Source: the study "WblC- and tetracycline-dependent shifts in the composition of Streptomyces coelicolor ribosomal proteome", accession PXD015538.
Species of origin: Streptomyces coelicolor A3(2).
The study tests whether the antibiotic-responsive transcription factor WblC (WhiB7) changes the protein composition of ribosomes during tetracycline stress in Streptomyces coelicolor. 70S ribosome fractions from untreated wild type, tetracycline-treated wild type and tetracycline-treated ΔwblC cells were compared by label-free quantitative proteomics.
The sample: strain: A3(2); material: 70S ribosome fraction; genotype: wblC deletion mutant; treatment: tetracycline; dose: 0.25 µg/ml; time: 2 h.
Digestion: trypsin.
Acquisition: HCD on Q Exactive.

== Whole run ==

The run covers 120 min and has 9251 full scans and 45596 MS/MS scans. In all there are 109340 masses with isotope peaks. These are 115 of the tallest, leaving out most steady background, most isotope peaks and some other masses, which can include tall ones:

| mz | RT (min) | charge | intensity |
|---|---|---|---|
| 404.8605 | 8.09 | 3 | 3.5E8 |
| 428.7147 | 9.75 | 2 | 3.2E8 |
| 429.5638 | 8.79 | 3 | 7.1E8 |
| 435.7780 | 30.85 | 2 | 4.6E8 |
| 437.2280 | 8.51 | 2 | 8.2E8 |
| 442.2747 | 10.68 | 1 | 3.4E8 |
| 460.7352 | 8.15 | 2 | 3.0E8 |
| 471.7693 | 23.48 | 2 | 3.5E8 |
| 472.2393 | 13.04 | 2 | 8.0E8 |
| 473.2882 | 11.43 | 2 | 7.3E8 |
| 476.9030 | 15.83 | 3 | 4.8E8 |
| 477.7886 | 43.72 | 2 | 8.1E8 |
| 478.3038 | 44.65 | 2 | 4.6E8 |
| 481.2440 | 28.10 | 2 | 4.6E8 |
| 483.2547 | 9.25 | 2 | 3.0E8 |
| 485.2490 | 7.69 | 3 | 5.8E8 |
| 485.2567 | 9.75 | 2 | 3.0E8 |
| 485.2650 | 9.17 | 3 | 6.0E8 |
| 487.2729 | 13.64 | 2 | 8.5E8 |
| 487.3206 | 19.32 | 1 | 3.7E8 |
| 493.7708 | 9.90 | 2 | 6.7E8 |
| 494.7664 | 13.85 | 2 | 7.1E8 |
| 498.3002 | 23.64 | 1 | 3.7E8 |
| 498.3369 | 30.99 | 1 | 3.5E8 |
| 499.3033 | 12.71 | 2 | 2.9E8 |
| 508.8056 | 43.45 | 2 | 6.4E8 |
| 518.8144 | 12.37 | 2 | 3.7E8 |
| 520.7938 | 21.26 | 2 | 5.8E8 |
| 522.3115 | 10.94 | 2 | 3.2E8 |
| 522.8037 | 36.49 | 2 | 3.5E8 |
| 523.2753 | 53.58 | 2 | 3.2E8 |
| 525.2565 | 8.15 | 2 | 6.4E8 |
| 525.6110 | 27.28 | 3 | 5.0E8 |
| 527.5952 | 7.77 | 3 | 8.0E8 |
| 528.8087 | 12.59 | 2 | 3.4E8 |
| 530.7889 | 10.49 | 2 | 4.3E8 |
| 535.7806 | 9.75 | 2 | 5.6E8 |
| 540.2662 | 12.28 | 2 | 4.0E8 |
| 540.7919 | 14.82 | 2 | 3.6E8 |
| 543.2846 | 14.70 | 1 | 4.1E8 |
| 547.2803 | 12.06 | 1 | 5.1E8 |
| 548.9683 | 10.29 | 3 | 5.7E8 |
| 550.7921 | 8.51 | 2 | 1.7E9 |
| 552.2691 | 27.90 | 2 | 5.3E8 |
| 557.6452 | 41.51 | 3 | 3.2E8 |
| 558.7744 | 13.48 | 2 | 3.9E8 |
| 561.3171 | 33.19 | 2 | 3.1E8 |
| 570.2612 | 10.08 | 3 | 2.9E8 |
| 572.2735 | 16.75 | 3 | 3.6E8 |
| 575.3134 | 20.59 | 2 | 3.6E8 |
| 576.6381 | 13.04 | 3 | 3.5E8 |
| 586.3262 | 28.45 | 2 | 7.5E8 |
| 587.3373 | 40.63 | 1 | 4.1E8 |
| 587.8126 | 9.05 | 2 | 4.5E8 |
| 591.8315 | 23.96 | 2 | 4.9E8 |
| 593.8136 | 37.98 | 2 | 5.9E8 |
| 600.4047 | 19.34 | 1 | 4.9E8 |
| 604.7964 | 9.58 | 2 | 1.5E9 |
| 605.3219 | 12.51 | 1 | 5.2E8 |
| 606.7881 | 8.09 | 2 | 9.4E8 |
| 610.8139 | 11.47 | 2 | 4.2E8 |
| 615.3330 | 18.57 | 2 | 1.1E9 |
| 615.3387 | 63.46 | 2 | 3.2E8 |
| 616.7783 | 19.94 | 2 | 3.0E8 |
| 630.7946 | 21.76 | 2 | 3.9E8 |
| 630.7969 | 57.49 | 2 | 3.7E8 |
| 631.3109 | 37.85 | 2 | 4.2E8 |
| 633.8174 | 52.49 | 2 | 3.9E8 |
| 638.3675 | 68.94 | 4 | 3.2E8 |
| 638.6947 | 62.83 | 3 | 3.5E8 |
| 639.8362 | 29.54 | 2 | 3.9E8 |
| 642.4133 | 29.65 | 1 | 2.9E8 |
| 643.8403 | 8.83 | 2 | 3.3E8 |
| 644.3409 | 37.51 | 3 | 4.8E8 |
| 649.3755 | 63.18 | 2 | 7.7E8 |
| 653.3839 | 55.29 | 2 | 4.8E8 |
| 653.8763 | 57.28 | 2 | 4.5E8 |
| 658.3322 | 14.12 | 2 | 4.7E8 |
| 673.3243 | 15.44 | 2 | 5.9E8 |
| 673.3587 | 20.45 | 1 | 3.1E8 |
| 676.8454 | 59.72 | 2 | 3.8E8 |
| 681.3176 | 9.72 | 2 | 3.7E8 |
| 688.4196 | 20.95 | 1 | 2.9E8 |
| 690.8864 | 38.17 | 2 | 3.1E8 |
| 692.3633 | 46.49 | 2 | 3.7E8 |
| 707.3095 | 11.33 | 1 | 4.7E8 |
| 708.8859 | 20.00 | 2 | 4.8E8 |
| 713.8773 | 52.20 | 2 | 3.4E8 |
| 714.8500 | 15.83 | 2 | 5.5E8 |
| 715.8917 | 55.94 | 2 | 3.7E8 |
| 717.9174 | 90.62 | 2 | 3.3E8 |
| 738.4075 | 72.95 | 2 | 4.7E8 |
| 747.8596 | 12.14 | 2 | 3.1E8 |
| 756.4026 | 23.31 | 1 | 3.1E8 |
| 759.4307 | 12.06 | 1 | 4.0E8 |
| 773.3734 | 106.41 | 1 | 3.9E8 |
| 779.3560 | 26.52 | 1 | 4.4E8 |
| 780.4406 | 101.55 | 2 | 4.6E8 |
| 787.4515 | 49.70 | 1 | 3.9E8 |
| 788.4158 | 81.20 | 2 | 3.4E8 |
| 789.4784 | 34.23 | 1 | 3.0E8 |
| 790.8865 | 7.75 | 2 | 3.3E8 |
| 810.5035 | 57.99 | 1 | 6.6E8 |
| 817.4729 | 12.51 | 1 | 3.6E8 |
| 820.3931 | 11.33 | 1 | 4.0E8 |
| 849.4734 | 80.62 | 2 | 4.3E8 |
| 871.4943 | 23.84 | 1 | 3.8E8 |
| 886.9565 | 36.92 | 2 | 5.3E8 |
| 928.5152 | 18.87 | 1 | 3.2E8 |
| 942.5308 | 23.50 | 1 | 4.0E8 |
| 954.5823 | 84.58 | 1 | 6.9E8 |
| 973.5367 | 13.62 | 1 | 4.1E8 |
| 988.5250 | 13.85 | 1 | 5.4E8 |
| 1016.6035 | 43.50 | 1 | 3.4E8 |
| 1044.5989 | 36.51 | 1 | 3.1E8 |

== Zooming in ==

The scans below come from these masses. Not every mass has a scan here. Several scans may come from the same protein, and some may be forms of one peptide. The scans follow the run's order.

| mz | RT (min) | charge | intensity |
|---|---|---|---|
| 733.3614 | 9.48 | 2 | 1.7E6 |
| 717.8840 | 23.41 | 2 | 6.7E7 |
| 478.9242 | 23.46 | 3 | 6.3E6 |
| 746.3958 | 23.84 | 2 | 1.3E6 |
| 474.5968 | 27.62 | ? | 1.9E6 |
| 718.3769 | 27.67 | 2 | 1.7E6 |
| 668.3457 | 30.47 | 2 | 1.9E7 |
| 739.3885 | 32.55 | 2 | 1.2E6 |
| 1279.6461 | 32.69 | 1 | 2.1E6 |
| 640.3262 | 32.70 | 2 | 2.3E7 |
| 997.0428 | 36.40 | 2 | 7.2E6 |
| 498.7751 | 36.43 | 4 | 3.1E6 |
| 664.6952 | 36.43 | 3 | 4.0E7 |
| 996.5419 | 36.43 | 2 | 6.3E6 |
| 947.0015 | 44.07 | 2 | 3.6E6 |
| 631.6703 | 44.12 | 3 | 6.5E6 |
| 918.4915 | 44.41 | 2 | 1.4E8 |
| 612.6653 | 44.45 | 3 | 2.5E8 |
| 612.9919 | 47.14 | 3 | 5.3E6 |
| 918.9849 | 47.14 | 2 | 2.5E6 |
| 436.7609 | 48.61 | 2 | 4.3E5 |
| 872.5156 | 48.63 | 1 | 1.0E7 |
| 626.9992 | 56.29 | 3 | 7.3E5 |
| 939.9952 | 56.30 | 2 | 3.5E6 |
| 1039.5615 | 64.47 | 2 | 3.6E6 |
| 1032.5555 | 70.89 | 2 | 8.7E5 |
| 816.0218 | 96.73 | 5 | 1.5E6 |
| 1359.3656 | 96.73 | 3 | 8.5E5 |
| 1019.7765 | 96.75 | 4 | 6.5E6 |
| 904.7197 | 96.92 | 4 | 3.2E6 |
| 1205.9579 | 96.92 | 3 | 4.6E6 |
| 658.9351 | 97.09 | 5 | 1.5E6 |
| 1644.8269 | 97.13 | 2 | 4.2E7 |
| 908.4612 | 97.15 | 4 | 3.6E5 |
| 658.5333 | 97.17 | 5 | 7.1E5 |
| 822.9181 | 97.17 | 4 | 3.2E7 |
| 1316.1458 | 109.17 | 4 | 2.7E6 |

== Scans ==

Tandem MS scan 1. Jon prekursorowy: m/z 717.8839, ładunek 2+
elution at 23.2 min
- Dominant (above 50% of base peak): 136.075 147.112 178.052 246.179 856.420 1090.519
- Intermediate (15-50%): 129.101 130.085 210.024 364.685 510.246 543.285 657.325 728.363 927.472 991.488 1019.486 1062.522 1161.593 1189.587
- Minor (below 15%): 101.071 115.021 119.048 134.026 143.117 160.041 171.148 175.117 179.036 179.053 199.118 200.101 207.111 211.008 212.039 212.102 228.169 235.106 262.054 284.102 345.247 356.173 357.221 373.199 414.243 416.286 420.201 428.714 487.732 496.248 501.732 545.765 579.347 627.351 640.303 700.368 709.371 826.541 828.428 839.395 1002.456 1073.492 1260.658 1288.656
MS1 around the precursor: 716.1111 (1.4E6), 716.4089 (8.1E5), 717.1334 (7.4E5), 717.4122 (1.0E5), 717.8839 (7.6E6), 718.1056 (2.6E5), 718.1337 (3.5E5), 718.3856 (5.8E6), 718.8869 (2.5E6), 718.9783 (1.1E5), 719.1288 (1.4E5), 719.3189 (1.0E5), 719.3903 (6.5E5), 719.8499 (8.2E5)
Leading candidate: RSLGENAQYAVVK
Assignment confidence: firm
Identified fragments: 147.112 y1 | 246.179 y2 | 345.247 y3 | 416.286 y4 | 579.347 y5 | 357.221 b3 | 414.243 b4 | 543.285 b5 | 657.325 b6 | 728.363 b7 | 364.685 b7++ | 856.420 b8 | 428.714 b8++ | 1019.486 b9 | 510.246 b9++ | 1090.519 b10 | 545.765 b10++ | 1189.587 b11 | 1288.656 b12 | 129.101 y1-H2O | 130.085 y1-NH3 | 228.169 y2-H2O | 1260.658 y12-H2O | 640.303 b6-NH3 | 356.173 b7-NH3++ | 839.395 b8-NH3 | 420.201 b8-NH3++ | 1002.456 b9-NH3 | 501.732 b9-NH3++ | 1073.492 b10-NH3 | 700.368 a7 | 828.428 a8 | 991.488 a9 | 1062.522 a10 | 1161.593 a11 | 709.371 precursor-NH3++ | 200.101 internal AQ | 207.111 internal YA-CO | 235.106 internal YA | 101.071 imm(Q) | 136.075 imm(Y)

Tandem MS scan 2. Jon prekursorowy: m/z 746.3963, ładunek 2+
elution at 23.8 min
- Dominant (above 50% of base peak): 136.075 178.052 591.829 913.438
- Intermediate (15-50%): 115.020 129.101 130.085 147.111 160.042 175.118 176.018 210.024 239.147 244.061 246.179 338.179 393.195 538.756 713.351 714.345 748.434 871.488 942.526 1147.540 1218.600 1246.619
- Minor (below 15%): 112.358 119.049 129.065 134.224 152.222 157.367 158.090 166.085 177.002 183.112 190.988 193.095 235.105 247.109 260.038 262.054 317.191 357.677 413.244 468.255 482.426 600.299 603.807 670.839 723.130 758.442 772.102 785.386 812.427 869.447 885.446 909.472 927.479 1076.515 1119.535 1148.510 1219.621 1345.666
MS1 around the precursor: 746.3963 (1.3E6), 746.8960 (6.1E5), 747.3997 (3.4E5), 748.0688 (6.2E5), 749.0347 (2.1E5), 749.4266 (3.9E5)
Leading candidate: RSLGE(+57.02)NAQYAVVK
Assignment confidence: speculative
Lower-ranked matches: (+57.02)-RSLGENAQYAVVK - speculative
Localization is not certain.
Identified fragments under the best match: 147.111 y1 | 246.179 y2 | 600.299 b5 | 714.345 b6 | 357.677 b6++ | 785.386 b7 | 393.195 b7++ | 913.438 b8 | 1076.515 b9 | 538.756 b9++ | 1147.540 b10 | 1246.619 b11 | 1345.666 b12 | 129.101 y1-H2O | 130.085 y1-NH3 | 885.446 a8 | 136.075 imm(Y)

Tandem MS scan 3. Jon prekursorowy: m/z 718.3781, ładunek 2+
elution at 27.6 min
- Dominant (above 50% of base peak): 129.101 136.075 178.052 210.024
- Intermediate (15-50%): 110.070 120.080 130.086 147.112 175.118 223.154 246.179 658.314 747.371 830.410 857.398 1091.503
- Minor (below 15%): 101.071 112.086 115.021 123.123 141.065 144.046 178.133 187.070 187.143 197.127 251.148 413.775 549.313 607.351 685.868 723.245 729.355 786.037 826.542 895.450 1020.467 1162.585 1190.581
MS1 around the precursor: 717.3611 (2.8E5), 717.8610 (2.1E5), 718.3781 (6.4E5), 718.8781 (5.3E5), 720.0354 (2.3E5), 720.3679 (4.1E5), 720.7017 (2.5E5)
Compared with scan 1, the neutral mass is about 0.99 Da heavier. Shared peaks include that scan's y1 and y2. Shifted by that mass: that scan's b6 to 658.314, b7 to 729.355, b8 to 857.398, b9 to 1020.467, b10 to 1091.503.
Leading candidate: RSLGEN(+0.98)AQYAVVK
Assignment confidence: good
Identified fragments: 147.112 y1 | 246.179 y2 | 658.314 b6 | 729.355 b7 | 857.398 b8 | 1020.467 b9 | 1091.503 b10 | 1190.581 b11 | 129.101 y1-H2O | 130.086 y1-NH3 | 101.071 imm(Q) | 112.086 imm(R-NH3) | 136.075 imm(Y)

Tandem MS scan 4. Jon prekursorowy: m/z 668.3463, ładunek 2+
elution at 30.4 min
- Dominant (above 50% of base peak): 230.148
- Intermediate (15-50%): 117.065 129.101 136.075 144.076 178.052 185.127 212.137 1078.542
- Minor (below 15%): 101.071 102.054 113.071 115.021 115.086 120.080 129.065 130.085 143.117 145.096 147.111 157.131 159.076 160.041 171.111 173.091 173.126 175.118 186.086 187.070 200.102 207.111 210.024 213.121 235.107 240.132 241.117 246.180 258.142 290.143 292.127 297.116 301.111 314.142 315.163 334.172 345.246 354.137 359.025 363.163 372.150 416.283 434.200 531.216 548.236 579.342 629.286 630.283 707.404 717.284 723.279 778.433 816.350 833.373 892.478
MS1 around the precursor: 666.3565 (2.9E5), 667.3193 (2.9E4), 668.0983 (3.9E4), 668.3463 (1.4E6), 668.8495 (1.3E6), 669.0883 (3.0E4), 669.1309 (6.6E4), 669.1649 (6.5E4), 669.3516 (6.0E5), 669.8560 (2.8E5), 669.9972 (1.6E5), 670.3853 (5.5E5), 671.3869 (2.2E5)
Relative to scan 1, the neutral mass is about 99.08 Da lighter. Recurring here: scan 1's y1, y2, y3, y4 and y5. Shifted by that mass: scan 1's b3 to 258.142 (b2 here), b4 to 315.163 (b3 here), b7 to 629.286 (b6 here).
Leading candidate: (+57.02)-SLGENAQYAVVK
Assignment confidence: fair
Identified fragments: 147.111 y1 | 246.180 y2 | 345.246 y3 | 416.283 y4 | 579.342 y5 | 707.404 y6 | 778.433 y7 | 892.478 y8 | 1078.542 y10 | 258.142 b2 | 315.163 b3 | 629.286 b6 | 129.101 y1-H2O | 130.085 y1-NH3 | 240.132 b2-H2O | 117.065 a1 | 230.148 a2 | 143.117 internal LG-CO | 159.076 internal GE-CO | 171.111 internal LG | 186.086 internal NA | 187.070 internal GE | 200.102 internal AQ | 207.111 internal YA-CO | 235.107 internal YA | 292.127 internal QY | 301.111 internal GEN | 314.142 internal NAQ | 334.172 internal YAV | 363.163 internal AQY | 372.150 internal GENA | 434.200 internal AQYA | 101.071 imm(Q) | 102.054 imm(E) | 136.075 imm(Y)

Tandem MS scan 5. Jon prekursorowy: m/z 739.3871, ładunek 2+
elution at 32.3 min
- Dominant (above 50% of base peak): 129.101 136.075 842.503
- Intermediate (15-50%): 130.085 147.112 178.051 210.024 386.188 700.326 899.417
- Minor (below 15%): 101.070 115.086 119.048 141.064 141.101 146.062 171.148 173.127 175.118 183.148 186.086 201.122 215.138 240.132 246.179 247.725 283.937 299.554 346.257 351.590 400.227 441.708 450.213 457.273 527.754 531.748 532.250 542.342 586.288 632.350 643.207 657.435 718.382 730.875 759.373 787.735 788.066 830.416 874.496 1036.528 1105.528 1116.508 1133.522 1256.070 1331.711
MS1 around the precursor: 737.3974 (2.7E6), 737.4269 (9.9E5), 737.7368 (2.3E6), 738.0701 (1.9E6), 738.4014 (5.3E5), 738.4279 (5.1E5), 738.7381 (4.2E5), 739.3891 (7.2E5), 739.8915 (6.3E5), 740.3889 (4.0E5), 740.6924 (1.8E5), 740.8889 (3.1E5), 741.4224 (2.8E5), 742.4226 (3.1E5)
Relative to scan 1, this peptide measures about 43.01 Da heavier. Shared peaks include that scan's y1 and y2. Moved by the same mass, divided by the ion's charge: that scan's b3 to 400.227, b5 to 586.288, b6 to 700.326, b7++ to 386.188, b8 to 899.417.
Leading candidate: (+43.01)-RSLGENAQYAVVK
Assignment confidence: fair
Identified fragments: 147.112 y1 | 246.179 y2 | 400.227 b3 | 586.288 b5 | 700.326 b6 | 386.188 b7++ | 899.417 b8 | 450.213 b8++ | 531.748 b9++ | 1133.522 b10 | 129.101 y1-H2O | 130.085 y1-NH3 | 441.708 b8-NH3++ | 1116.508 b10-NH3 | 1105.528 a10 | 730.875 precursor-NH3++ | 101.070 imm(Q) | 136.075 imm(Y) | 532.250 b9++ iso1

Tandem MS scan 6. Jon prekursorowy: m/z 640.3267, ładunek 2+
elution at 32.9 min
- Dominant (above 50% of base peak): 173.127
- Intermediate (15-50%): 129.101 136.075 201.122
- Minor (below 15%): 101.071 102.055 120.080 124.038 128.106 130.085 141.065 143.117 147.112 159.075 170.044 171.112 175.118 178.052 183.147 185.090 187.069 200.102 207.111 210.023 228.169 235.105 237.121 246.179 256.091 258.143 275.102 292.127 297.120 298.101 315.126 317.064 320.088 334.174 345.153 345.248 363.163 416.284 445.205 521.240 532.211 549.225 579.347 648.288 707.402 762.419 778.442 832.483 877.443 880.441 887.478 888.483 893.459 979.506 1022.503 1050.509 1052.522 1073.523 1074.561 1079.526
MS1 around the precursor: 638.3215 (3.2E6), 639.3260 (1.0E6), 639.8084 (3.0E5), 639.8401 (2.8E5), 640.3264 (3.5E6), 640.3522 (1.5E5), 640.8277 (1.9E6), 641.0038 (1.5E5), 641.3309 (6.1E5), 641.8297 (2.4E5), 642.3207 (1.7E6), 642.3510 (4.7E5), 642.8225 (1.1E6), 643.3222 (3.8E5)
Against scan 1, the neutral mass is about 155.11 Da lighter. Recurring here: that scan's y1, y2, y3, y4 and y5.
Leading candidate: SLGEN(+0.98)AQYAVVK
Assignment confidence: firm
Identified fragments: 147.112 y1 | 246.179 y2 | 345.248 y3 | 416.284 y4 | 579.347 y5 | 707.402 y6 | 778.442 y7 | 893.459 y8 | 1022.503 y9 | 1079.526 y10 | 201.122 b2 | 258.143 b3 | 129.101 y1-H2O | 130.085 y1-NH3 | 228.169 y2-H2O | 173.127 a2 | 143.117 internal LG-CO | 159.075 internal GE-CO | 171.112 internal LG | 187.069 internal GE | 200.102 internal AQ | 207.111 internal YA-CO | 235.105 internal YA | 292.127 internal QY | 315.126 internal N(+0.98)AQ | 334.174 internal YAV | 363.163 internal AQY | 101.071 imm(Q) | 102.055 imm(E) | 136.075 imm(Y)

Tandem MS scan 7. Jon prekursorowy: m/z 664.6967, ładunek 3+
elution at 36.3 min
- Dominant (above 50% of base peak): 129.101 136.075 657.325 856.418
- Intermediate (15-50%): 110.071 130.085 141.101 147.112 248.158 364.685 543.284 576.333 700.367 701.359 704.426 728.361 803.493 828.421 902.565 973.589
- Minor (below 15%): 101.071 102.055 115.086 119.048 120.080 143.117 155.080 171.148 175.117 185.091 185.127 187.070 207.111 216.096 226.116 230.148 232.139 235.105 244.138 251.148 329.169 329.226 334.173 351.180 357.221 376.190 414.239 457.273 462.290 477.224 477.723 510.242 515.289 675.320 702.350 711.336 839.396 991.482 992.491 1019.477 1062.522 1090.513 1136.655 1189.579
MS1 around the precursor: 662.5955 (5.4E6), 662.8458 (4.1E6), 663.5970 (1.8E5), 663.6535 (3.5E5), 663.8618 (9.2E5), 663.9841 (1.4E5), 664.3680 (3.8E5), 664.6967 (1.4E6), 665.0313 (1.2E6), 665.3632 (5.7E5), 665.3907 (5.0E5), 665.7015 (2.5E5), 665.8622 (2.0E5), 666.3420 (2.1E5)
Against scan 1, this peptide measures about 557.32 Da heavier. Recurring here: that scan's b7, b7++, b8, b9, b9++, b10, b11 and y1. Shifted by that mass: that scan's y2 to 803.493 (y7 here), y3 to 902.565 (y8 here), y4 to 973.589 (y9 here), y5 to 1136.655 (y10 here).
Leading candidate: RSLGENAQYAVVKNTLTK
Assignment confidence: firm
Identified fragments: 147.112 y1 | 248.158 y2 | 462.290 y4 | 576.333 y5 | 704.426 y6 | 803.493 y7 | 902.565 y8 | 973.589 y9 | 1136.655 y10 | 244.138 b2 | 357.221 b3 | 414.239 b4 | 543.284 b5 | 657.325 b6 | 329.169 b6++ | 728.361 b7 | 364.685 b7++ | 856.418 b8 | 1019.477 b9 | 510.242 b9++ | 1090.513 b10 | 1189.579 b11 | 129.101 y1-H2O | 130.085 y1-NH3 | 230.148 y2-H2O | 711.336 b7-NH3 | 839.396 b8-NH3 | 700.367 b13-NH3++ | 329.226 a3 | 515.289 a5 | 828.421 a8 | 991.482 a9 | 1062.522 a10 | 187.070 internal GE | 207.111 internal YA-CO | 216.096 internal NT | 235.105 internal YA | 334.173 internal YAV | 457.273 internal KNTL | 101.071 imm(Q) | 102.055 imm(E) | 136.075 imm(Y) | 992.491 a9 iso1

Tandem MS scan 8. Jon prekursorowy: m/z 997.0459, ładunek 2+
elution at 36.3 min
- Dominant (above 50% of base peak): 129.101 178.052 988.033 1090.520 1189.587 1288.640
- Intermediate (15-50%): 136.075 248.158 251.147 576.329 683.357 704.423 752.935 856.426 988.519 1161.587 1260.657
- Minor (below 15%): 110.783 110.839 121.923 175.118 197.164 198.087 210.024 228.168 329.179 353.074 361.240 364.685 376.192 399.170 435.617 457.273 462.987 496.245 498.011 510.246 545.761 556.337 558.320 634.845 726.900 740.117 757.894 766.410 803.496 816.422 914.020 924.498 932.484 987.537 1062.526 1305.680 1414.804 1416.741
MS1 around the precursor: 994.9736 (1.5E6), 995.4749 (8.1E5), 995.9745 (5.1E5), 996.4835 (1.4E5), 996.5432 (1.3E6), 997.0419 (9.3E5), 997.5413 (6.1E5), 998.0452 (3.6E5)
Leading candidate: RSLGENAQYAVVKNTLTK selected as M+1
Assignment confidence: good
Identified fragments: 248.158 y2 | 361.240 y3 | 576.329 y5 | 704.423 y6 | 803.496 y7 | 856.426 b8 | 510.246 b9++ | 1090.520 b10 | 545.761 b10++ | 1189.587 b11 | 1288.640 b12 | 1416.741 b13 | 816.422 b15++ | 129.101 y1-H2O | 558.320 y5-H2O | 1062.526 a10 | 1161.587 a11 | 1260.657 a12 | 987.537 precursor-H2O++ | 988.033 precursor-NH3++ | 228.168 internal VK | 329.179 internal NTL | 457.273 internal KNTL | 136.075 imm(Y)

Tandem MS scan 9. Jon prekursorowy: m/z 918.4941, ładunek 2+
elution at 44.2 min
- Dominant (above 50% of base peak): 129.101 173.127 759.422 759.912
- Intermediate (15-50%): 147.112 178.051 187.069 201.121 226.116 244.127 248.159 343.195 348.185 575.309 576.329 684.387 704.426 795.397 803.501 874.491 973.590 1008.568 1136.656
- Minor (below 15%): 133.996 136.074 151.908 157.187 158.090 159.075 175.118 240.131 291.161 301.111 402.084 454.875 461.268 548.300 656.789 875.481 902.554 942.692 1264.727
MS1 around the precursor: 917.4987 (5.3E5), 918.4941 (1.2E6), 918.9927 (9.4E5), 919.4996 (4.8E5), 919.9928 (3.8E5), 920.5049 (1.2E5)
Against scan 7, this peptide measures about 156.09 Da lighter. Recurring here: scan 7's y1, y2, y5, y6, y7, y8, y9 and y10. Moved by the same mass: that scan's b3 to 201.121 (b2 here).
Leading candidate: SLGENAQYAVVKNTLTK
Assignment confidence: firm
Identified fragments: 147.112 y1 | 248.159 y2 | 576.329 y5 | 704.426 y6 | 803.501 y7 | 902.554 y8 | 973.590 y9 | 1136.656 y10 | 1264.727 y11 | 201.121 b2 | 129.101 y1-H2O | 240.131 b3-H2O | 173.127 a2 | 301.111 internal GEN | 136.074 imm(Y)

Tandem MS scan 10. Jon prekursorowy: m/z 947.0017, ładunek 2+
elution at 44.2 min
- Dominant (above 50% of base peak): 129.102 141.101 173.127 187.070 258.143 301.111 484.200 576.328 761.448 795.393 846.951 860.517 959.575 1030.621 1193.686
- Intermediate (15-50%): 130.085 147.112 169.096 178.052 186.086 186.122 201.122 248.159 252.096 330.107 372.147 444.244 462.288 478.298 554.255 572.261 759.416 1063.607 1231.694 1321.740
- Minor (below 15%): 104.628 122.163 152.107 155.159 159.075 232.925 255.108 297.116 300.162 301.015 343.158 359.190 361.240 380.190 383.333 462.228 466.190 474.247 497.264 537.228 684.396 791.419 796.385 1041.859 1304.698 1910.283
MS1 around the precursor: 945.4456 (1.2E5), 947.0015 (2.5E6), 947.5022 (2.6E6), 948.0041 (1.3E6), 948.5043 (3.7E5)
Against scan 9, this peptide measures about 57.02 Da heavier. Recurring here: that scan's b2, y1, y2 and y5. Shifted by that mass: scan 9's y6 to 761.448, y7 to 860.517, y8 to 959.575, y9 to 1030.621, y10 to 1193.686.
Leading candidate: SLGENAQYAVVK(+57.02)NTLTK
Assignment confidence: good
Identified fragments: 147.112 y1 | 248.159 y2 | 361.240 y3 | 462.288 y4 | 576.328 y5 | 761.448 y6 | 860.517 y7 | 959.575 y8 | 1030.621 y9 | 1193.686 y10 | 1321.740 y11 | 846.951 y15++ | 201.122 b2 | 258.143 b3 | 572.261 b6 | 129.102 y1-H2O | 130.085 y1-NH3 | 1304.698 y11-NH3 | 484.200 b5-NH3 | 554.255 b6-H2O | 173.127 a2 | 159.075 internal GE-CO | 186.086 internal NA | 187.070 internal GE | 300.162 internal K(+57.02)N | 301.111 internal GEN | 372.147 internal GENA | 462.228 internal QYAV

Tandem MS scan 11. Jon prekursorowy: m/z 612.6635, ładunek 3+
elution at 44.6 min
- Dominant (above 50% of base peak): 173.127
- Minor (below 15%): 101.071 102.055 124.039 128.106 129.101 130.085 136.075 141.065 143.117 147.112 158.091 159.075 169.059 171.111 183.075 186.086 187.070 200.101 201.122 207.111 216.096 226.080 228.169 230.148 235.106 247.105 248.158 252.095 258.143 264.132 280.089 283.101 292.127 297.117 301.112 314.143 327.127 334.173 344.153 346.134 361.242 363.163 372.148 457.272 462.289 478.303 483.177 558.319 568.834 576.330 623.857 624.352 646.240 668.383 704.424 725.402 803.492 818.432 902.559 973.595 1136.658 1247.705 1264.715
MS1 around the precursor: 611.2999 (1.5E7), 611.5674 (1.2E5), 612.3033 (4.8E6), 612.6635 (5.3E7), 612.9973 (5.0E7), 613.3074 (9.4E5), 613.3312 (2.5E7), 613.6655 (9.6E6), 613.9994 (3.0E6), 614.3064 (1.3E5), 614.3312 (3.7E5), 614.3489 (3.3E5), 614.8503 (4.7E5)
The same neutral mass as scan 9, in a different charge state and at about the same time. Recurring here: scan 9's y2, y5, y6, y7, y8, y9, y10 and y11.
Leading candidate: SLGENAQYAVVKNTLTK
Assignment confidence: firm
Identified fragments: 147.112 y1 | 248.158 y2 | 361.242 y3 | 462.289 y4 | 576.330 y5 | 704.424 y6 | 803.492 y7 | 902.559 y8 | 973.595 y9 | 1136.658 y10 | 568.834 y10++ | 1264.715 y11 | 668.383 y12++ | 725.402 y13++ | 818.432 y15++ | 201.122 b2 | 258.143 b3 | 129.101 y1-H2O | 130.085 y1-NH3 | 558.319 y5-H2O | 623.857 y11-H2O++ | 624.352 y11-NH3++ | 173.127 a2 | 230.148 a3 | 143.117 internal LG-CO | 158.091 internal NA-CO | 159.075 internal GE-CO | 169.059 internal GE-H2O | 171.111 internal LG | 186.086 internal NA | 187.070 internal GE | 200.101 internal AQ | 207.111 internal YA-CO | 216.096 internal NT | 228.169 internal VK | 235.106 internal YA | 264.132 internal QY-CO | 283.101 internal GEN-H2O | 292.127 internal QY | 301.112 internal GEN | 314.143 internal NAQ | 334.173 internal YAV | 363.163 internal AQY | 372.148 internal GENA | 457.272 internal KNTL | 101.071 imm(Q) | 102.055 imm(E) | 136.075 imm(Y)

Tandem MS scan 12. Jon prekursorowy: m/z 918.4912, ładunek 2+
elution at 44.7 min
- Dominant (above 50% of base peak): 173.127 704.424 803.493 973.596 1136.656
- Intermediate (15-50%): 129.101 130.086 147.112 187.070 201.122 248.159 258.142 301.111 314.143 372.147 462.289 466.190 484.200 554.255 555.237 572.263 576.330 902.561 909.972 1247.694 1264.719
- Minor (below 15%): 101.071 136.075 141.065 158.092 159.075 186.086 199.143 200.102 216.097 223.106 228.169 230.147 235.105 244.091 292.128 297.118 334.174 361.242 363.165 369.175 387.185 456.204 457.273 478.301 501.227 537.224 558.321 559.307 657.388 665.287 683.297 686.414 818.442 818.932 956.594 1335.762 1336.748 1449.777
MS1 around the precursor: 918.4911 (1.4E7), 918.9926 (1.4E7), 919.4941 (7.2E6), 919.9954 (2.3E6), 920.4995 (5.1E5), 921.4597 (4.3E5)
Same neutral mass as scan 11, in a different charge state and at about the same time. The peaks in common include that scan's y4, y5, y6, y7, y8, y9, y10 and y11.
Leading candidate: SLGENAQYAVVKNTLTK
Assignment confidence: firm
Identified fragments: 147.112 y1 | 248.159 y2 | 361.242 y3 | 462.289 y4 | 576.330 y5 | 704.424 y6 | 803.493 y7 | 902.561 y8 | 973.596 y9 | 1136.656 y10 | 1264.719 y11 | 1335.762 y12 | 201.122 b2 | 258.142 b3 | 387.185 b4 | 501.227 b5 | 572.263 b6 | 129.101 y1-H2O | 130.086 y1-NH3 | 558.321 y5-H2O | 559.307 y5-NH3 | 686.414 y6-H2O | 478.301 y9-H2O++ | 1247.694 y11-NH3 | 369.175 b4-H2O | 484.200 b5-NH3 | 554.255 b6-H2O | 555.237 b6-NH3 | 683.297 b7-NH3 | 173.127 a2 | 230.147 a3 | 909.972 precursor-NH3++ | 158.092 internal NA-CO | 159.075 internal GE-CO | 186.086 internal NA | 187.070 internal GE | 199.143 internal VV | 200.102 internal AQ | 216.097 internal NT | 228.169 internal VK | 235.105 internal YA | 244.091 internal EN | 292.128 internal QY | 301.111 internal GEN | 314.143 internal NAQ | 334.174 internal YAV | 363.165 internal AQY | 372.147 internal GENA | 457.273 internal KNTL | 101.071 imm(Q) | 136.075 imm(Y)

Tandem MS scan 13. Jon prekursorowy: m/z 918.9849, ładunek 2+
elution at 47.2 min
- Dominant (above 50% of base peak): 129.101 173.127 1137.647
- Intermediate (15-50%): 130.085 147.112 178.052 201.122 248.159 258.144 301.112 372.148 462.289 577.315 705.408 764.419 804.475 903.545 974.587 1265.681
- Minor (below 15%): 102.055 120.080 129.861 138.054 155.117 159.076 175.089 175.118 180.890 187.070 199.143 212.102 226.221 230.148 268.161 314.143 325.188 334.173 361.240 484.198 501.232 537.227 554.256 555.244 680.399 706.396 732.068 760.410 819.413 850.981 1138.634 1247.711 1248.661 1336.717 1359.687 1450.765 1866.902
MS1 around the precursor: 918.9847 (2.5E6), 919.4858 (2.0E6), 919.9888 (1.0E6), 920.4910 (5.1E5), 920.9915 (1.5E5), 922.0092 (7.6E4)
Against scan 9, this peptide measures about 0.98 Da heavier. The peaks in common include scan 9's b2, y1 and y2. Moved by the same mass: scan 9's y5 to 577.315, y6 to 705.408, y7 to 804.475, y8 to 903.545, y9 to 974.587.
Leading candidate: SLGENAQYAVVKN(+0.98)TLTK
Assignment confidence: firm
Identified fragments: 147.112 y1 | 248.159 y2 | 361.240 y3 | 462.289 y4 | 577.315 y5 | 705.408 y6 | 804.475 y7 | 903.545 y8 | 974.587 y9 | 1137.647 y10 | 1450.765 y13 | 201.122 b2 | 258.144 b3 | 501.232 b5 | 129.101 y1-H2O | 130.085 y1-NH3 | 1248.661 y11-NH3 | 484.198 b5-NH3 | 554.256 b6-H2O | 555.244 b6-NH3 | 173.127 a2 | 230.148 a3 | 159.076 internal GE-CO | 187.070 internal GE | 199.143 internal VV | 301.112 internal GEN | 314.143 internal NAQ | 334.173 internal YAV | 372.148 internal GENA | 102.055 imm(E)

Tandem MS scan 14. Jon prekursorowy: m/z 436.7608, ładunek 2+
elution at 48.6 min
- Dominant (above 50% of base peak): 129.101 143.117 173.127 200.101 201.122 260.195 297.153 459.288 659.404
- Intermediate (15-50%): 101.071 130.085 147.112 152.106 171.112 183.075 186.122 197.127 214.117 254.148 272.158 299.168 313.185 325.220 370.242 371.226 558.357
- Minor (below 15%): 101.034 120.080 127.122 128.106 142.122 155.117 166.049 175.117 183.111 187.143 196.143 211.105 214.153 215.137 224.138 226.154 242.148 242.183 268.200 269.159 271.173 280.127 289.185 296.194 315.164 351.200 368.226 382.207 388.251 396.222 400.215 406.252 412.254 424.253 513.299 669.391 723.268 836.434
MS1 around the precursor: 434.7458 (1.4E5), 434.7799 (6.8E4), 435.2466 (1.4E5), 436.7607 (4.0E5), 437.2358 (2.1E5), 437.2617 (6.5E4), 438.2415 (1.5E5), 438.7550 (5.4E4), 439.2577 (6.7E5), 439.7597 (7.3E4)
Leading candidate: (+43.01)-GLTVAQLK
Assignment confidence: good
Identified fragments: 147.112 y1 | 260.195 y2 | 388.251 y3 | 459.288 y4 | 558.357 y5 | 659.404 y6 | 101.034 b1 | 214.117 b2 | 315.164 b3 | 129.101 y1-H2O | 130.085 y1-NH3 | 242.183 y2-H2O | 370.242 y3-H2O | 371.226 y3-NH3 | 297.153 b3-H2O | 396.222 b4-H2O | 186.122 a2 | 254.148 internal TVA-H2O | 272.158 internal TVA | 299.168 internal VAQ | 313.185 internal AQL | 400.215 internal TVAQ | 412.254 internal VAQL | 101.071 imm(Q)

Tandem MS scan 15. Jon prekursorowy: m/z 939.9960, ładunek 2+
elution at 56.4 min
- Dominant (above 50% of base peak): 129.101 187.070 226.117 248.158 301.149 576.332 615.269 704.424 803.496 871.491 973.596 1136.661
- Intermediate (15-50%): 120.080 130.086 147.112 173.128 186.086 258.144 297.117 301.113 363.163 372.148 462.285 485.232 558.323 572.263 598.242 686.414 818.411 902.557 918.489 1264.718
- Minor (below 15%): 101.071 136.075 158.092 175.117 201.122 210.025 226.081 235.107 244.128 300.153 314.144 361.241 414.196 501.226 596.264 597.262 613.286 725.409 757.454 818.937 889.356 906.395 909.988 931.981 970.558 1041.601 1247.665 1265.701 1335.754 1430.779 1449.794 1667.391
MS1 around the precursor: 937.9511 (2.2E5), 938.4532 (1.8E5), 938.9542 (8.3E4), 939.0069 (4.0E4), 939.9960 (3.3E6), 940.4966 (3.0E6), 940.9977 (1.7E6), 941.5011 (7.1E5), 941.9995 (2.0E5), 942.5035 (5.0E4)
Against scan 10, the neutral mass is about 14.01 Da lighter. Shared peaks include scan 10's y1, y2, y3, y4 and y5. Shifted by that mass: that scan's b3 to 244.128 (b2 here).
Leading candidate: (+43.01)-SLGENAQYAVVKNTLTK
Assignment confidence: good
Identified fragments: 147.112 y1 | 248.158 y2 | 361.241 y3 | 462.285 y4 | 576.332 y5 | 704.424 y6 | 803.496 y7 | 902.557 y8 | 973.596 y9 | 1136.661 y10 | 1264.718 y11 | 1335.754 y12 | 1449.794 y13 | 725.409 y13++ | 244.128 b2 | 301.149 b3 | 615.269 b6 | 906.395 b8 | 129.101 y1-H2O | 130.086 y1-NH3 | 558.323 y5-H2O | 686.414 y6-H2O | 226.117 b2-H2O | 597.262 b6-H2O | 598.242 b6-NH3 | 889.356 b8-NH3 | 158.092 internal NA-CO | 186.086 internal NA | 187.070 internal GE | 235.107 internal YA | 300.153 internal LGE | 301.113 internal GEN | 314.144 internal NAQ | 363.163 internal AQY | 372.148 internal GENA | 414.196 internal LGEN | 101.071 imm(Q) | 136.075 imm(Y)

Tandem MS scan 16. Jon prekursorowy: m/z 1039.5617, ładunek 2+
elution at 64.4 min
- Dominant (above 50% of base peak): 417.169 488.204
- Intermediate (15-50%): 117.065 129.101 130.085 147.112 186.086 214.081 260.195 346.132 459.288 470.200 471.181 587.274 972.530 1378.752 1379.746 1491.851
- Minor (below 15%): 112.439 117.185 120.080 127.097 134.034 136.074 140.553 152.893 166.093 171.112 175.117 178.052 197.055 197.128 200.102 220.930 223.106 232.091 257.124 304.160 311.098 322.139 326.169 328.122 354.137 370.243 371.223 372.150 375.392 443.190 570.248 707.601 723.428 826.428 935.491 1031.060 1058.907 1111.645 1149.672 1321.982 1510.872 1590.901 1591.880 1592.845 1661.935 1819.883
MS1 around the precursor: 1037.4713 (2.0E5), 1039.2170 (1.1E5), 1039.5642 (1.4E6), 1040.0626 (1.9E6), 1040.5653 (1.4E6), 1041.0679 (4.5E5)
Relative to scan 14, the neutral mass is about 1205.60 Da heavier. Recurring here: that scan's y1, y2 and y4.
Leading candidate: (+57.02)-SSNAAVLTEYRGLTVAQLK
Assignment confidence: fair
Identified fragments: 147.112 y1 | 260.195 y2 | 459.288 y4 | 1378.752 y12 | 1491.851 y13 | 1590.901 y14 | 1661.935 y15 | 232.091 b2 | 346.132 b3 | 417.169 b4 | 488.204 b5 | 587.274 b6 | 129.101 y1-H2O | 130.085 y1-NH3 | 370.243 y3-H2O | 371.223 y3-NH3 | 214.081 b2-H2O | 328.122 b3-H2O | 470.200 b5-H2O | 471.181 b5-NH3 | 570.248 b6-NH3 | 117.065 a1 | 171.112 internal AV | 186.086 internal NA | 200.102 internal AQ | 257.124 internal NAA | 136.074 imm(Y) | 1379.746 y12 iso1

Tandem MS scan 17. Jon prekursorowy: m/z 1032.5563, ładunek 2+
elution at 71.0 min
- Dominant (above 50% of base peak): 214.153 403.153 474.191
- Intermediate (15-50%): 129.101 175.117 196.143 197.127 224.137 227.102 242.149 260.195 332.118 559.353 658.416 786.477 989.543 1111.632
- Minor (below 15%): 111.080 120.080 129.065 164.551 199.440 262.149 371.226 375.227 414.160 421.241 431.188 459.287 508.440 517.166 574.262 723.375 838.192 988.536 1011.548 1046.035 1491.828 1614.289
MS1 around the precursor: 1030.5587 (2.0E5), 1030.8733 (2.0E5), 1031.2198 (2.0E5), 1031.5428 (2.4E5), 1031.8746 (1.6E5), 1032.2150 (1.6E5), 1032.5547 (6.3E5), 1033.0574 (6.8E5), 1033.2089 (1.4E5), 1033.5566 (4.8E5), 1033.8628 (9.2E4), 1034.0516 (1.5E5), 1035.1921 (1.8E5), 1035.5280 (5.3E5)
Leading candidate: (+43.01)-SSNAAVLTEYRGLTVAQLK
Assignment confidence: tentative
Identified fragments: 260.195 y2 | 459.287 y4 | 1491.828 y13 | 332.118 b3 | 403.153 b4 | 474.191 b5 | 129.101 y1-H2O | 371.226 y3-NH3 | 242.149 internal AAV

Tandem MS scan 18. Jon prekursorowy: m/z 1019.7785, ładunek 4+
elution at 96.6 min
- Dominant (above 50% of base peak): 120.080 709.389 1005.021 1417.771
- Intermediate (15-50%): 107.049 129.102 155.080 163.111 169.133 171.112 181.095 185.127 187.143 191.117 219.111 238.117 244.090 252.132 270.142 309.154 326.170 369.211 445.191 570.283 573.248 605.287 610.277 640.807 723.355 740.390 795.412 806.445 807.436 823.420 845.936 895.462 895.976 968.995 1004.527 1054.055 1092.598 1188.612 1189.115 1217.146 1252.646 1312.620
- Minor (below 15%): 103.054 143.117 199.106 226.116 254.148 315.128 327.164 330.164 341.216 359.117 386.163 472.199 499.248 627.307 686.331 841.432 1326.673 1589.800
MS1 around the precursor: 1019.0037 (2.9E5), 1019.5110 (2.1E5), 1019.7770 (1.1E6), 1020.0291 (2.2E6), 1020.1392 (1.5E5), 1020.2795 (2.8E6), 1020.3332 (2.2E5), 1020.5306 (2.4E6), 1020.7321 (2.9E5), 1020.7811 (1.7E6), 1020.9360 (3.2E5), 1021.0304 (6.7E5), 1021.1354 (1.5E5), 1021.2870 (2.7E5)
Leading candidate: IAANEAGITLDDQLFAGPTAVAFVTGDPVESAKGLRDFAK
Assignment confidence: good
Identified fragments: 806.445 y7 | 1092.598 y10 | 1417.771 y13 | 709.389 y13++ | 1589.800 y15 | 795.412 y15++ | 845.936 y16++ | 895.462 y17++ | 968.995 y18++ | 1004.527 y19++ | 1054.055 y20++ | 1188.612 y23++ | 1217.146 y24++ | 1252.646 y25++ | 185.127 b2 | 499.248 b5 | 570.283 b6 | 627.307 b7 | 740.390 b8 | 841.432 b9 | 1312.620 b13 | 129.102 y1-H2O | 610.277 b7-NH3 | 723.355 b8-NH3 | 823.420 b9-H2O | 143.117 internal GI-CO | 155.080 internal GP | 171.112 internal GI | 181.095 internal PT-H2O | 191.117 internal FA-CO | 199.106 internal PT | 219.111 internal FA | 226.116 internal AGP | 244.090 internal NE | 252.132 internal PTA-H2O | 270.142 internal PTA | 315.128 internal ANE | 326.170 internal PVE | 327.164 internal AGPT | 330.164 internal TLD | 359.117 internal DDQ | 369.211 internal PTAV | 386.163 internal AANE | 445.191 internal TLDD | 472.199 internal LDDQ | 120.080 imm(F) | 1005.021 y19++ iso1 | 1189.115 y23++ iso1

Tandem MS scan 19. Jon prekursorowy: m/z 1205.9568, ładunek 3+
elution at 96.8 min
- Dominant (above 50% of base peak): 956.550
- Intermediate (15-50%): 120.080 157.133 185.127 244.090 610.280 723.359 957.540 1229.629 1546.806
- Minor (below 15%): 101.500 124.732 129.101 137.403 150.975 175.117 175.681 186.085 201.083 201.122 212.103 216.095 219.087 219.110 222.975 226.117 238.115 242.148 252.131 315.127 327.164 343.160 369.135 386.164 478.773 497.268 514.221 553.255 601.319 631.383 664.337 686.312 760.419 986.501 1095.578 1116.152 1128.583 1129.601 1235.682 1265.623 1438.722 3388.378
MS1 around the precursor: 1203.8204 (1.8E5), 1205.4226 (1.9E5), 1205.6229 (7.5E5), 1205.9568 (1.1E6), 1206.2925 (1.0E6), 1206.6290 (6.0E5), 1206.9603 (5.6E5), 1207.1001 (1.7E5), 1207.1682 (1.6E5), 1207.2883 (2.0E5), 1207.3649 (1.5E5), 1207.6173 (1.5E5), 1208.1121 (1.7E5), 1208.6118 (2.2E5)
Leading candidate: IAANEAGITLDDQLFAGPTAVAFVTGDPVESAKGLR selected as M+1
Assignment confidence: fair
Lower-ranked matches: IAAN(+0.98)EAGITLDDQLFAGPTAVAFVTGDPVESAKGLR - speculative; IAANEAGITLDDQ(+0.98)LFAGPTAVAFVTGDPVESAKGLR - speculative
The 1 Da shift has two readings: isotope or deamidation.
Identified fragments under the best match: 175.117 y1 | 631.383 y6 | 760.419 y7 | 956.550 y9 | 478.773 y9++ | 1128.583 y11 | 1229.629 y12 | 1546.806 y15 | 986.501 y20++ | 1095.578 y22++ | 185.127 b2 | 553.255 b6-NH3 | 610.280 b7-NH3 | 723.359 b8-NH3 | 157.133 a2 | 186.085 internal AN | 201.083 internal EA | 201.122 internal VT | 216.095 internal NE-CO | 219.110 internal FA | 226.117 internal AGP | 242.148 internal QL | 244.090 internal NE | 315.127 internal ANE | 327.164 internal AGPT | 386.164 internal AANE | 120.080 imm(F)

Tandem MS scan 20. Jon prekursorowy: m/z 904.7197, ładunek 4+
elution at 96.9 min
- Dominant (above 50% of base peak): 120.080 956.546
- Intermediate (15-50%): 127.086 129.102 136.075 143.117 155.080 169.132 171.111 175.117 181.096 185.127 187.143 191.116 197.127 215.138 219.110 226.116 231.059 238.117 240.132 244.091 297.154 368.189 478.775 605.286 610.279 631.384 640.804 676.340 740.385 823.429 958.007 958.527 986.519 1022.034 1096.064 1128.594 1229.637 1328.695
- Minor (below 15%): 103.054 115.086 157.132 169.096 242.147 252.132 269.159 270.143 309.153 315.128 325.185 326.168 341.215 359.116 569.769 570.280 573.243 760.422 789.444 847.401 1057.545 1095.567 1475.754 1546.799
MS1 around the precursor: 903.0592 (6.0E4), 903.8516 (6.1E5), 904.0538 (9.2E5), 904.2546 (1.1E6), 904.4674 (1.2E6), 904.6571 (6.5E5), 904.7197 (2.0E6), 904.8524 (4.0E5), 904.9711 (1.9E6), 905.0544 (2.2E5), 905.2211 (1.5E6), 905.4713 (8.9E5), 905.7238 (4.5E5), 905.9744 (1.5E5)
Leading candidate: IAANEAGITLDDQLFAGPTAVAFVTGDPVESAKGLR selected as M+1
Assignment confidence: good
Identified fragments: 175.117 y1 | 631.384 y6 | 760.422 y7 | 956.546 y9 | 478.775 y9++ | 1128.594 y11 | 1229.637 y12 | 1328.695 y13 | 1475.754 y14 | 1546.799 y15 | 958.007 y19++ | 986.519 y20++ | 1022.034 y21++ | 1095.567 y22++ | 185.127 b2 | 570.280 b6 | 740.385 b8 | 610.279 b7-NH3 | 823.429 b9-H2O | 157.132 a2 | 127.086 internal GP-CO | 143.117 internal GI-CO | 155.080 internal GP | 169.132 internal PV-CO | 171.111 internal GI | 187.143 internal IT-CO | 191.116 internal FA-CO | 197.127 internal PV | 215.138 internal IT | 219.110 internal FA | 226.116 internal AGP | 231.059 internal DD | 242.147 internal QL | 244.091 internal NE | 252.132 internal PTA-H2O | 270.143 internal PTA | 315.128 internal ANE | 326.168 internal PVE | 359.116 internal DDQ | 120.080 imm(F) | 1096.064 y22++ iso1

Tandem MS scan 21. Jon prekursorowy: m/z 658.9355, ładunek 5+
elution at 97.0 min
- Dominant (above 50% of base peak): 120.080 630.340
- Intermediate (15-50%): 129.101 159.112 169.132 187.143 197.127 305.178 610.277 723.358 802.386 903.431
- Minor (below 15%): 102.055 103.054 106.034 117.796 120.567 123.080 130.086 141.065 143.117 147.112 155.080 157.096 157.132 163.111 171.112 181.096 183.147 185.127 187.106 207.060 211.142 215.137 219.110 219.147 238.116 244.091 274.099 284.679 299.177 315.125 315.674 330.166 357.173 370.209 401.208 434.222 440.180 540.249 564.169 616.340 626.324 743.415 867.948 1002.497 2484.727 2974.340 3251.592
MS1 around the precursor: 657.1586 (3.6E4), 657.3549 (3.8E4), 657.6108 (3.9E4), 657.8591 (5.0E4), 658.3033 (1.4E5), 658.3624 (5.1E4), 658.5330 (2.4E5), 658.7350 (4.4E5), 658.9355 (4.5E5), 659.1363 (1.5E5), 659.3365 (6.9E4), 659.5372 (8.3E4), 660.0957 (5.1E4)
Leading candidate: IAANEAGITLDDQLFAGPTAVAFVTGDPVESAK selected as M+2
Assignment confidence: good
Identified fragments: 147.112 y1 | 305.178 y3 | 434.222 y4 | 630.340 y6 | 315.674 y6++ | 802.386 y8 | 903.431 y9 | 1002.497 y10 | 185.127 b2 | 370.209 b4 | 129.101 y1-H2O | 130.086 y1-NH3 | 610.277 b7-NH3 | 723.358 b8-NH3 | 157.132 a2 | 143.117 internal GI-CO | 155.080 internal GP | 169.132 internal PV-CO | 171.112 internal GI | 187.143 internal IT-CO | 197.127 internal PV | 215.137 internal IT | 219.110 internal FA | 244.091 internal NE | 274.099 internal TGD | 315.125 internal ANE | 357.173 internal DQL | 102.055 imm(E) | 120.080 imm(F)

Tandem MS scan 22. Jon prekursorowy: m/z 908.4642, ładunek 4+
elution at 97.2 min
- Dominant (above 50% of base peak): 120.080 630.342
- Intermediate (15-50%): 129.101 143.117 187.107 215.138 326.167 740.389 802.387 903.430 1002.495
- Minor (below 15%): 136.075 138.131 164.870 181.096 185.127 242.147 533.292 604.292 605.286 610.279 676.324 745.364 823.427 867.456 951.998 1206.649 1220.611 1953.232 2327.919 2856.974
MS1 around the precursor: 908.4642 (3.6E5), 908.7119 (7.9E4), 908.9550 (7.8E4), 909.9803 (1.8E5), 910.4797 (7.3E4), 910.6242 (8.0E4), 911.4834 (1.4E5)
Leading candidate: LTKIAANEAGITLDDQLFAGPTAVAFVTGDPVESAK
Assignment confidence: good
Identified fragments: 533.292 y5 | 630.342 y6 | 745.364 y7 | 802.387 y8 | 903.430 y9 | 1002.495 y10 | 1220.611 y12 | 823.427 y17++ | 215.138 b2 | 129.101 y1-H2O | 185.127 internal IA | 242.147 internal QL | 326.167 internal PVE | 120.080 imm(F)

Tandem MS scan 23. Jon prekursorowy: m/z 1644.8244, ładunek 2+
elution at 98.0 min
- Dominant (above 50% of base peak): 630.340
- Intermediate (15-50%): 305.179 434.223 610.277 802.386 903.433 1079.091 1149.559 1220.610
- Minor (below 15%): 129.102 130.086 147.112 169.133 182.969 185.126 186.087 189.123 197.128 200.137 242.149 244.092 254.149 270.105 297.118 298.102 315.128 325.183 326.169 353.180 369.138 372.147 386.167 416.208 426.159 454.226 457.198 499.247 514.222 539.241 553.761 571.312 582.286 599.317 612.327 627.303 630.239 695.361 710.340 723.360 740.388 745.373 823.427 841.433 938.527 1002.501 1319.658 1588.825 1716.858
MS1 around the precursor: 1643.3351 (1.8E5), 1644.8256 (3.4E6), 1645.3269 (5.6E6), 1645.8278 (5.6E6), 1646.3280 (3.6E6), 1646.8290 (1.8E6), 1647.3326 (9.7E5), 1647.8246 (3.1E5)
Relative to scan 22, this peptide measures about 342.19 Da lighter. Recurring here: scan 22's y6, y7, y8, y9, y10, y12 and y17++.
Leading candidate: IAANEAGITLDDQLFAGPTAVAFVTGDPVESAK
Assignment confidence: firm
Identified fragments: 147.112 y1 | 305.179 y3 | 434.223 y4 | 630.340 y6 | 745.373 y7 | 802.386 y8 | 903.433 y9 | 1002.501 y10 | 1149.559 y11 | 1220.610 y12 | 1319.658 y13 | 1588.825 y16 | 823.427 y17++ | 1716.858 y18 | 185.126 b2 | 499.247 b5 | 627.303 b7 | 740.388 b8 | 841.433 b9 | 129.102 y1-H2O | 130.086 y1-NH3 | 200.137 y2-H2O | 416.208 y4-H2O | 612.327 y6-H2O | 353.180 b4-NH3 | 610.277 b7-NH3 | 723.360 b8-NH3 | 169.133 internal PV-CO | 186.087 internal AN | 197.128 internal PV | 242.149 internal QL | 244.092 internal NE | 270.105 internal GDP | 297.118 internal ANE-H2O | 315.128 internal ANE | 326.169 internal PVE | 372.147 internal NEAG

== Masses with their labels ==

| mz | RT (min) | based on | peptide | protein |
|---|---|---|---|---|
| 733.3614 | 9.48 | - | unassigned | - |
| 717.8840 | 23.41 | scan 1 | RSLGENAQYAVVK | rplJ |
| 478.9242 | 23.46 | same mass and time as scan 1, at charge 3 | RSLGENAQYAVVK | rplJ |
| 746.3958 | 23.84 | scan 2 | RSLGE(+57.02)NAQYAVVK (only a guess) | rplJ, if the peptide is right |
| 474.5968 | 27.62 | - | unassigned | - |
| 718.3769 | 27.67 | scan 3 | RSLGEN(+0.98)AQYAVVK | rplJ |
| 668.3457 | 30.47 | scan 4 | (+57.02)-SLGENAQYAVVK (uncertain) | rplJ, if the peptide is right |
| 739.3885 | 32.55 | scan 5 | (+43.01)-RSLGENAQYAVVK (uncertain) | rplJ, if the peptide is right |
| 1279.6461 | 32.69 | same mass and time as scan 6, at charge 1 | SLGEN(+0.98)AQYAVVK | rplJ |
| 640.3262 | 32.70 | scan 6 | SLGEN(+0.98)AQYAVVK | rplJ |
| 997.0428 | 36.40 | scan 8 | RSLGENAQYAVVKNTLTK selected as M+1 | rplJ |
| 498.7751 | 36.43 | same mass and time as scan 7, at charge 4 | RSLGENAQYAVVKNTLTK | rplJ |
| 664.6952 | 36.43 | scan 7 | RSLGENAQYAVVKNTLTK | rplJ |
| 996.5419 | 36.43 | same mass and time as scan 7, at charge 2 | RSLGENAQYAVVKNTLTK | rplJ |
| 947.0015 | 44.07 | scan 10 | SLGENAQYAVVK(+57.02)NTLTK | rplJ |
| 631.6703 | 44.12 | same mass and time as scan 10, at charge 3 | SLGENAQYAVVK(+57.02)NTLTK | rplJ |
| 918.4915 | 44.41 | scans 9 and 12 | SLGENAQYAVVKNTLTK | rplJ |
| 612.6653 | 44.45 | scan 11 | SLGENAQYAVVKNTLTK | rplJ |
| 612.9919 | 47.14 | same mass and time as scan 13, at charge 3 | SLGENAQYAVVKN(+0.98)TLTK | rplJ |
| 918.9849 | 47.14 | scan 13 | SLGENAQYAVVKN(+0.98)TLTK | rplJ |
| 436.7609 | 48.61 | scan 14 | (+43.01)-GLTVAQLK | rplJ |
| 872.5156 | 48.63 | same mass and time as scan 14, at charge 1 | (+43.01)-GLTVAQLK | rplJ |
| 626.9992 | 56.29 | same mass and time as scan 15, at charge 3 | (+43.01)-SLGENAQYAVVKNTLTK | rplJ |
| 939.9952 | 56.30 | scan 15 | (+43.01)-SLGENAQYAVVKNTLTK | rplJ |
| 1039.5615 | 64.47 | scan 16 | (+57.02)-SSNAAVLTEYRGLTVAQLK (uncertain) | rplJ, if the peptide is right |
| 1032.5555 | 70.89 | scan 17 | (+43.01)-SSNAAVLTEYRGLTVAQLK (only a guess) | rplJ, if the peptide is right |
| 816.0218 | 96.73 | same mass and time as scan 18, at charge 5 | IAANEAGITLDDQLFAGPTAVAFVTGDPVESAKGLRDFAK | rplJ |
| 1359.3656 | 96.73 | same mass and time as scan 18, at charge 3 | IAANEAGITLDDQLFAGPTAVAFVTGDPVESAKGLRDFAK | rplJ |
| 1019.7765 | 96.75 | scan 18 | IAANEAGITLDDQLFAGPTAVAFVTGDPVESAKGLRDFAK | rplJ |
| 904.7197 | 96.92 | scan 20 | IAANEAGITLDDQLFAGPTAVAFVTGDPVESAKGLR selected as M+1 | rplJ |
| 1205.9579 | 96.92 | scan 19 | IAANEAGITLDDQLFAGPTAVAFVTGDPVESAKGLR selected as M+1 (uncertain) | rplJ |
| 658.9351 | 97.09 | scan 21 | IAANEAGITLDDQLFAGPTAVAFVTGDPVESAK selected as M+2 | rplJ |
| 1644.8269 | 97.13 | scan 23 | IAANEAGITLDDQLFAGPTAVAFVTGDPVESAK | rplJ |
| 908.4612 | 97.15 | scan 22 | LTKIAANEAGITLDDQLFAGPTAVAFVTGDPVESAK | rplJ |
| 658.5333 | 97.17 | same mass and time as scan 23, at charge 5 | IAANEAGITLDDQLFAGPTAVAFVTGDPVESAK | rplJ |
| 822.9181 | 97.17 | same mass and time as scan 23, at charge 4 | IAANEAGITLDDQLFAGPTAVAFVTGDPVESAK | rplJ |
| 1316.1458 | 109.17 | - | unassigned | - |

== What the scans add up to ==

- Scans 1, 3, 6, 7, 8, 9, 10, 11, 12, 13, 14, 15, 18, 19, 20, 21, 22 and 23: 9 peptides of Large ribosomal subunit protein uL10 (rplJ, P41103). These scans cover residues 30-37 and 41-98 of its 176 residues. Scans 2, 4, 5, 16 and 17 may belong here too.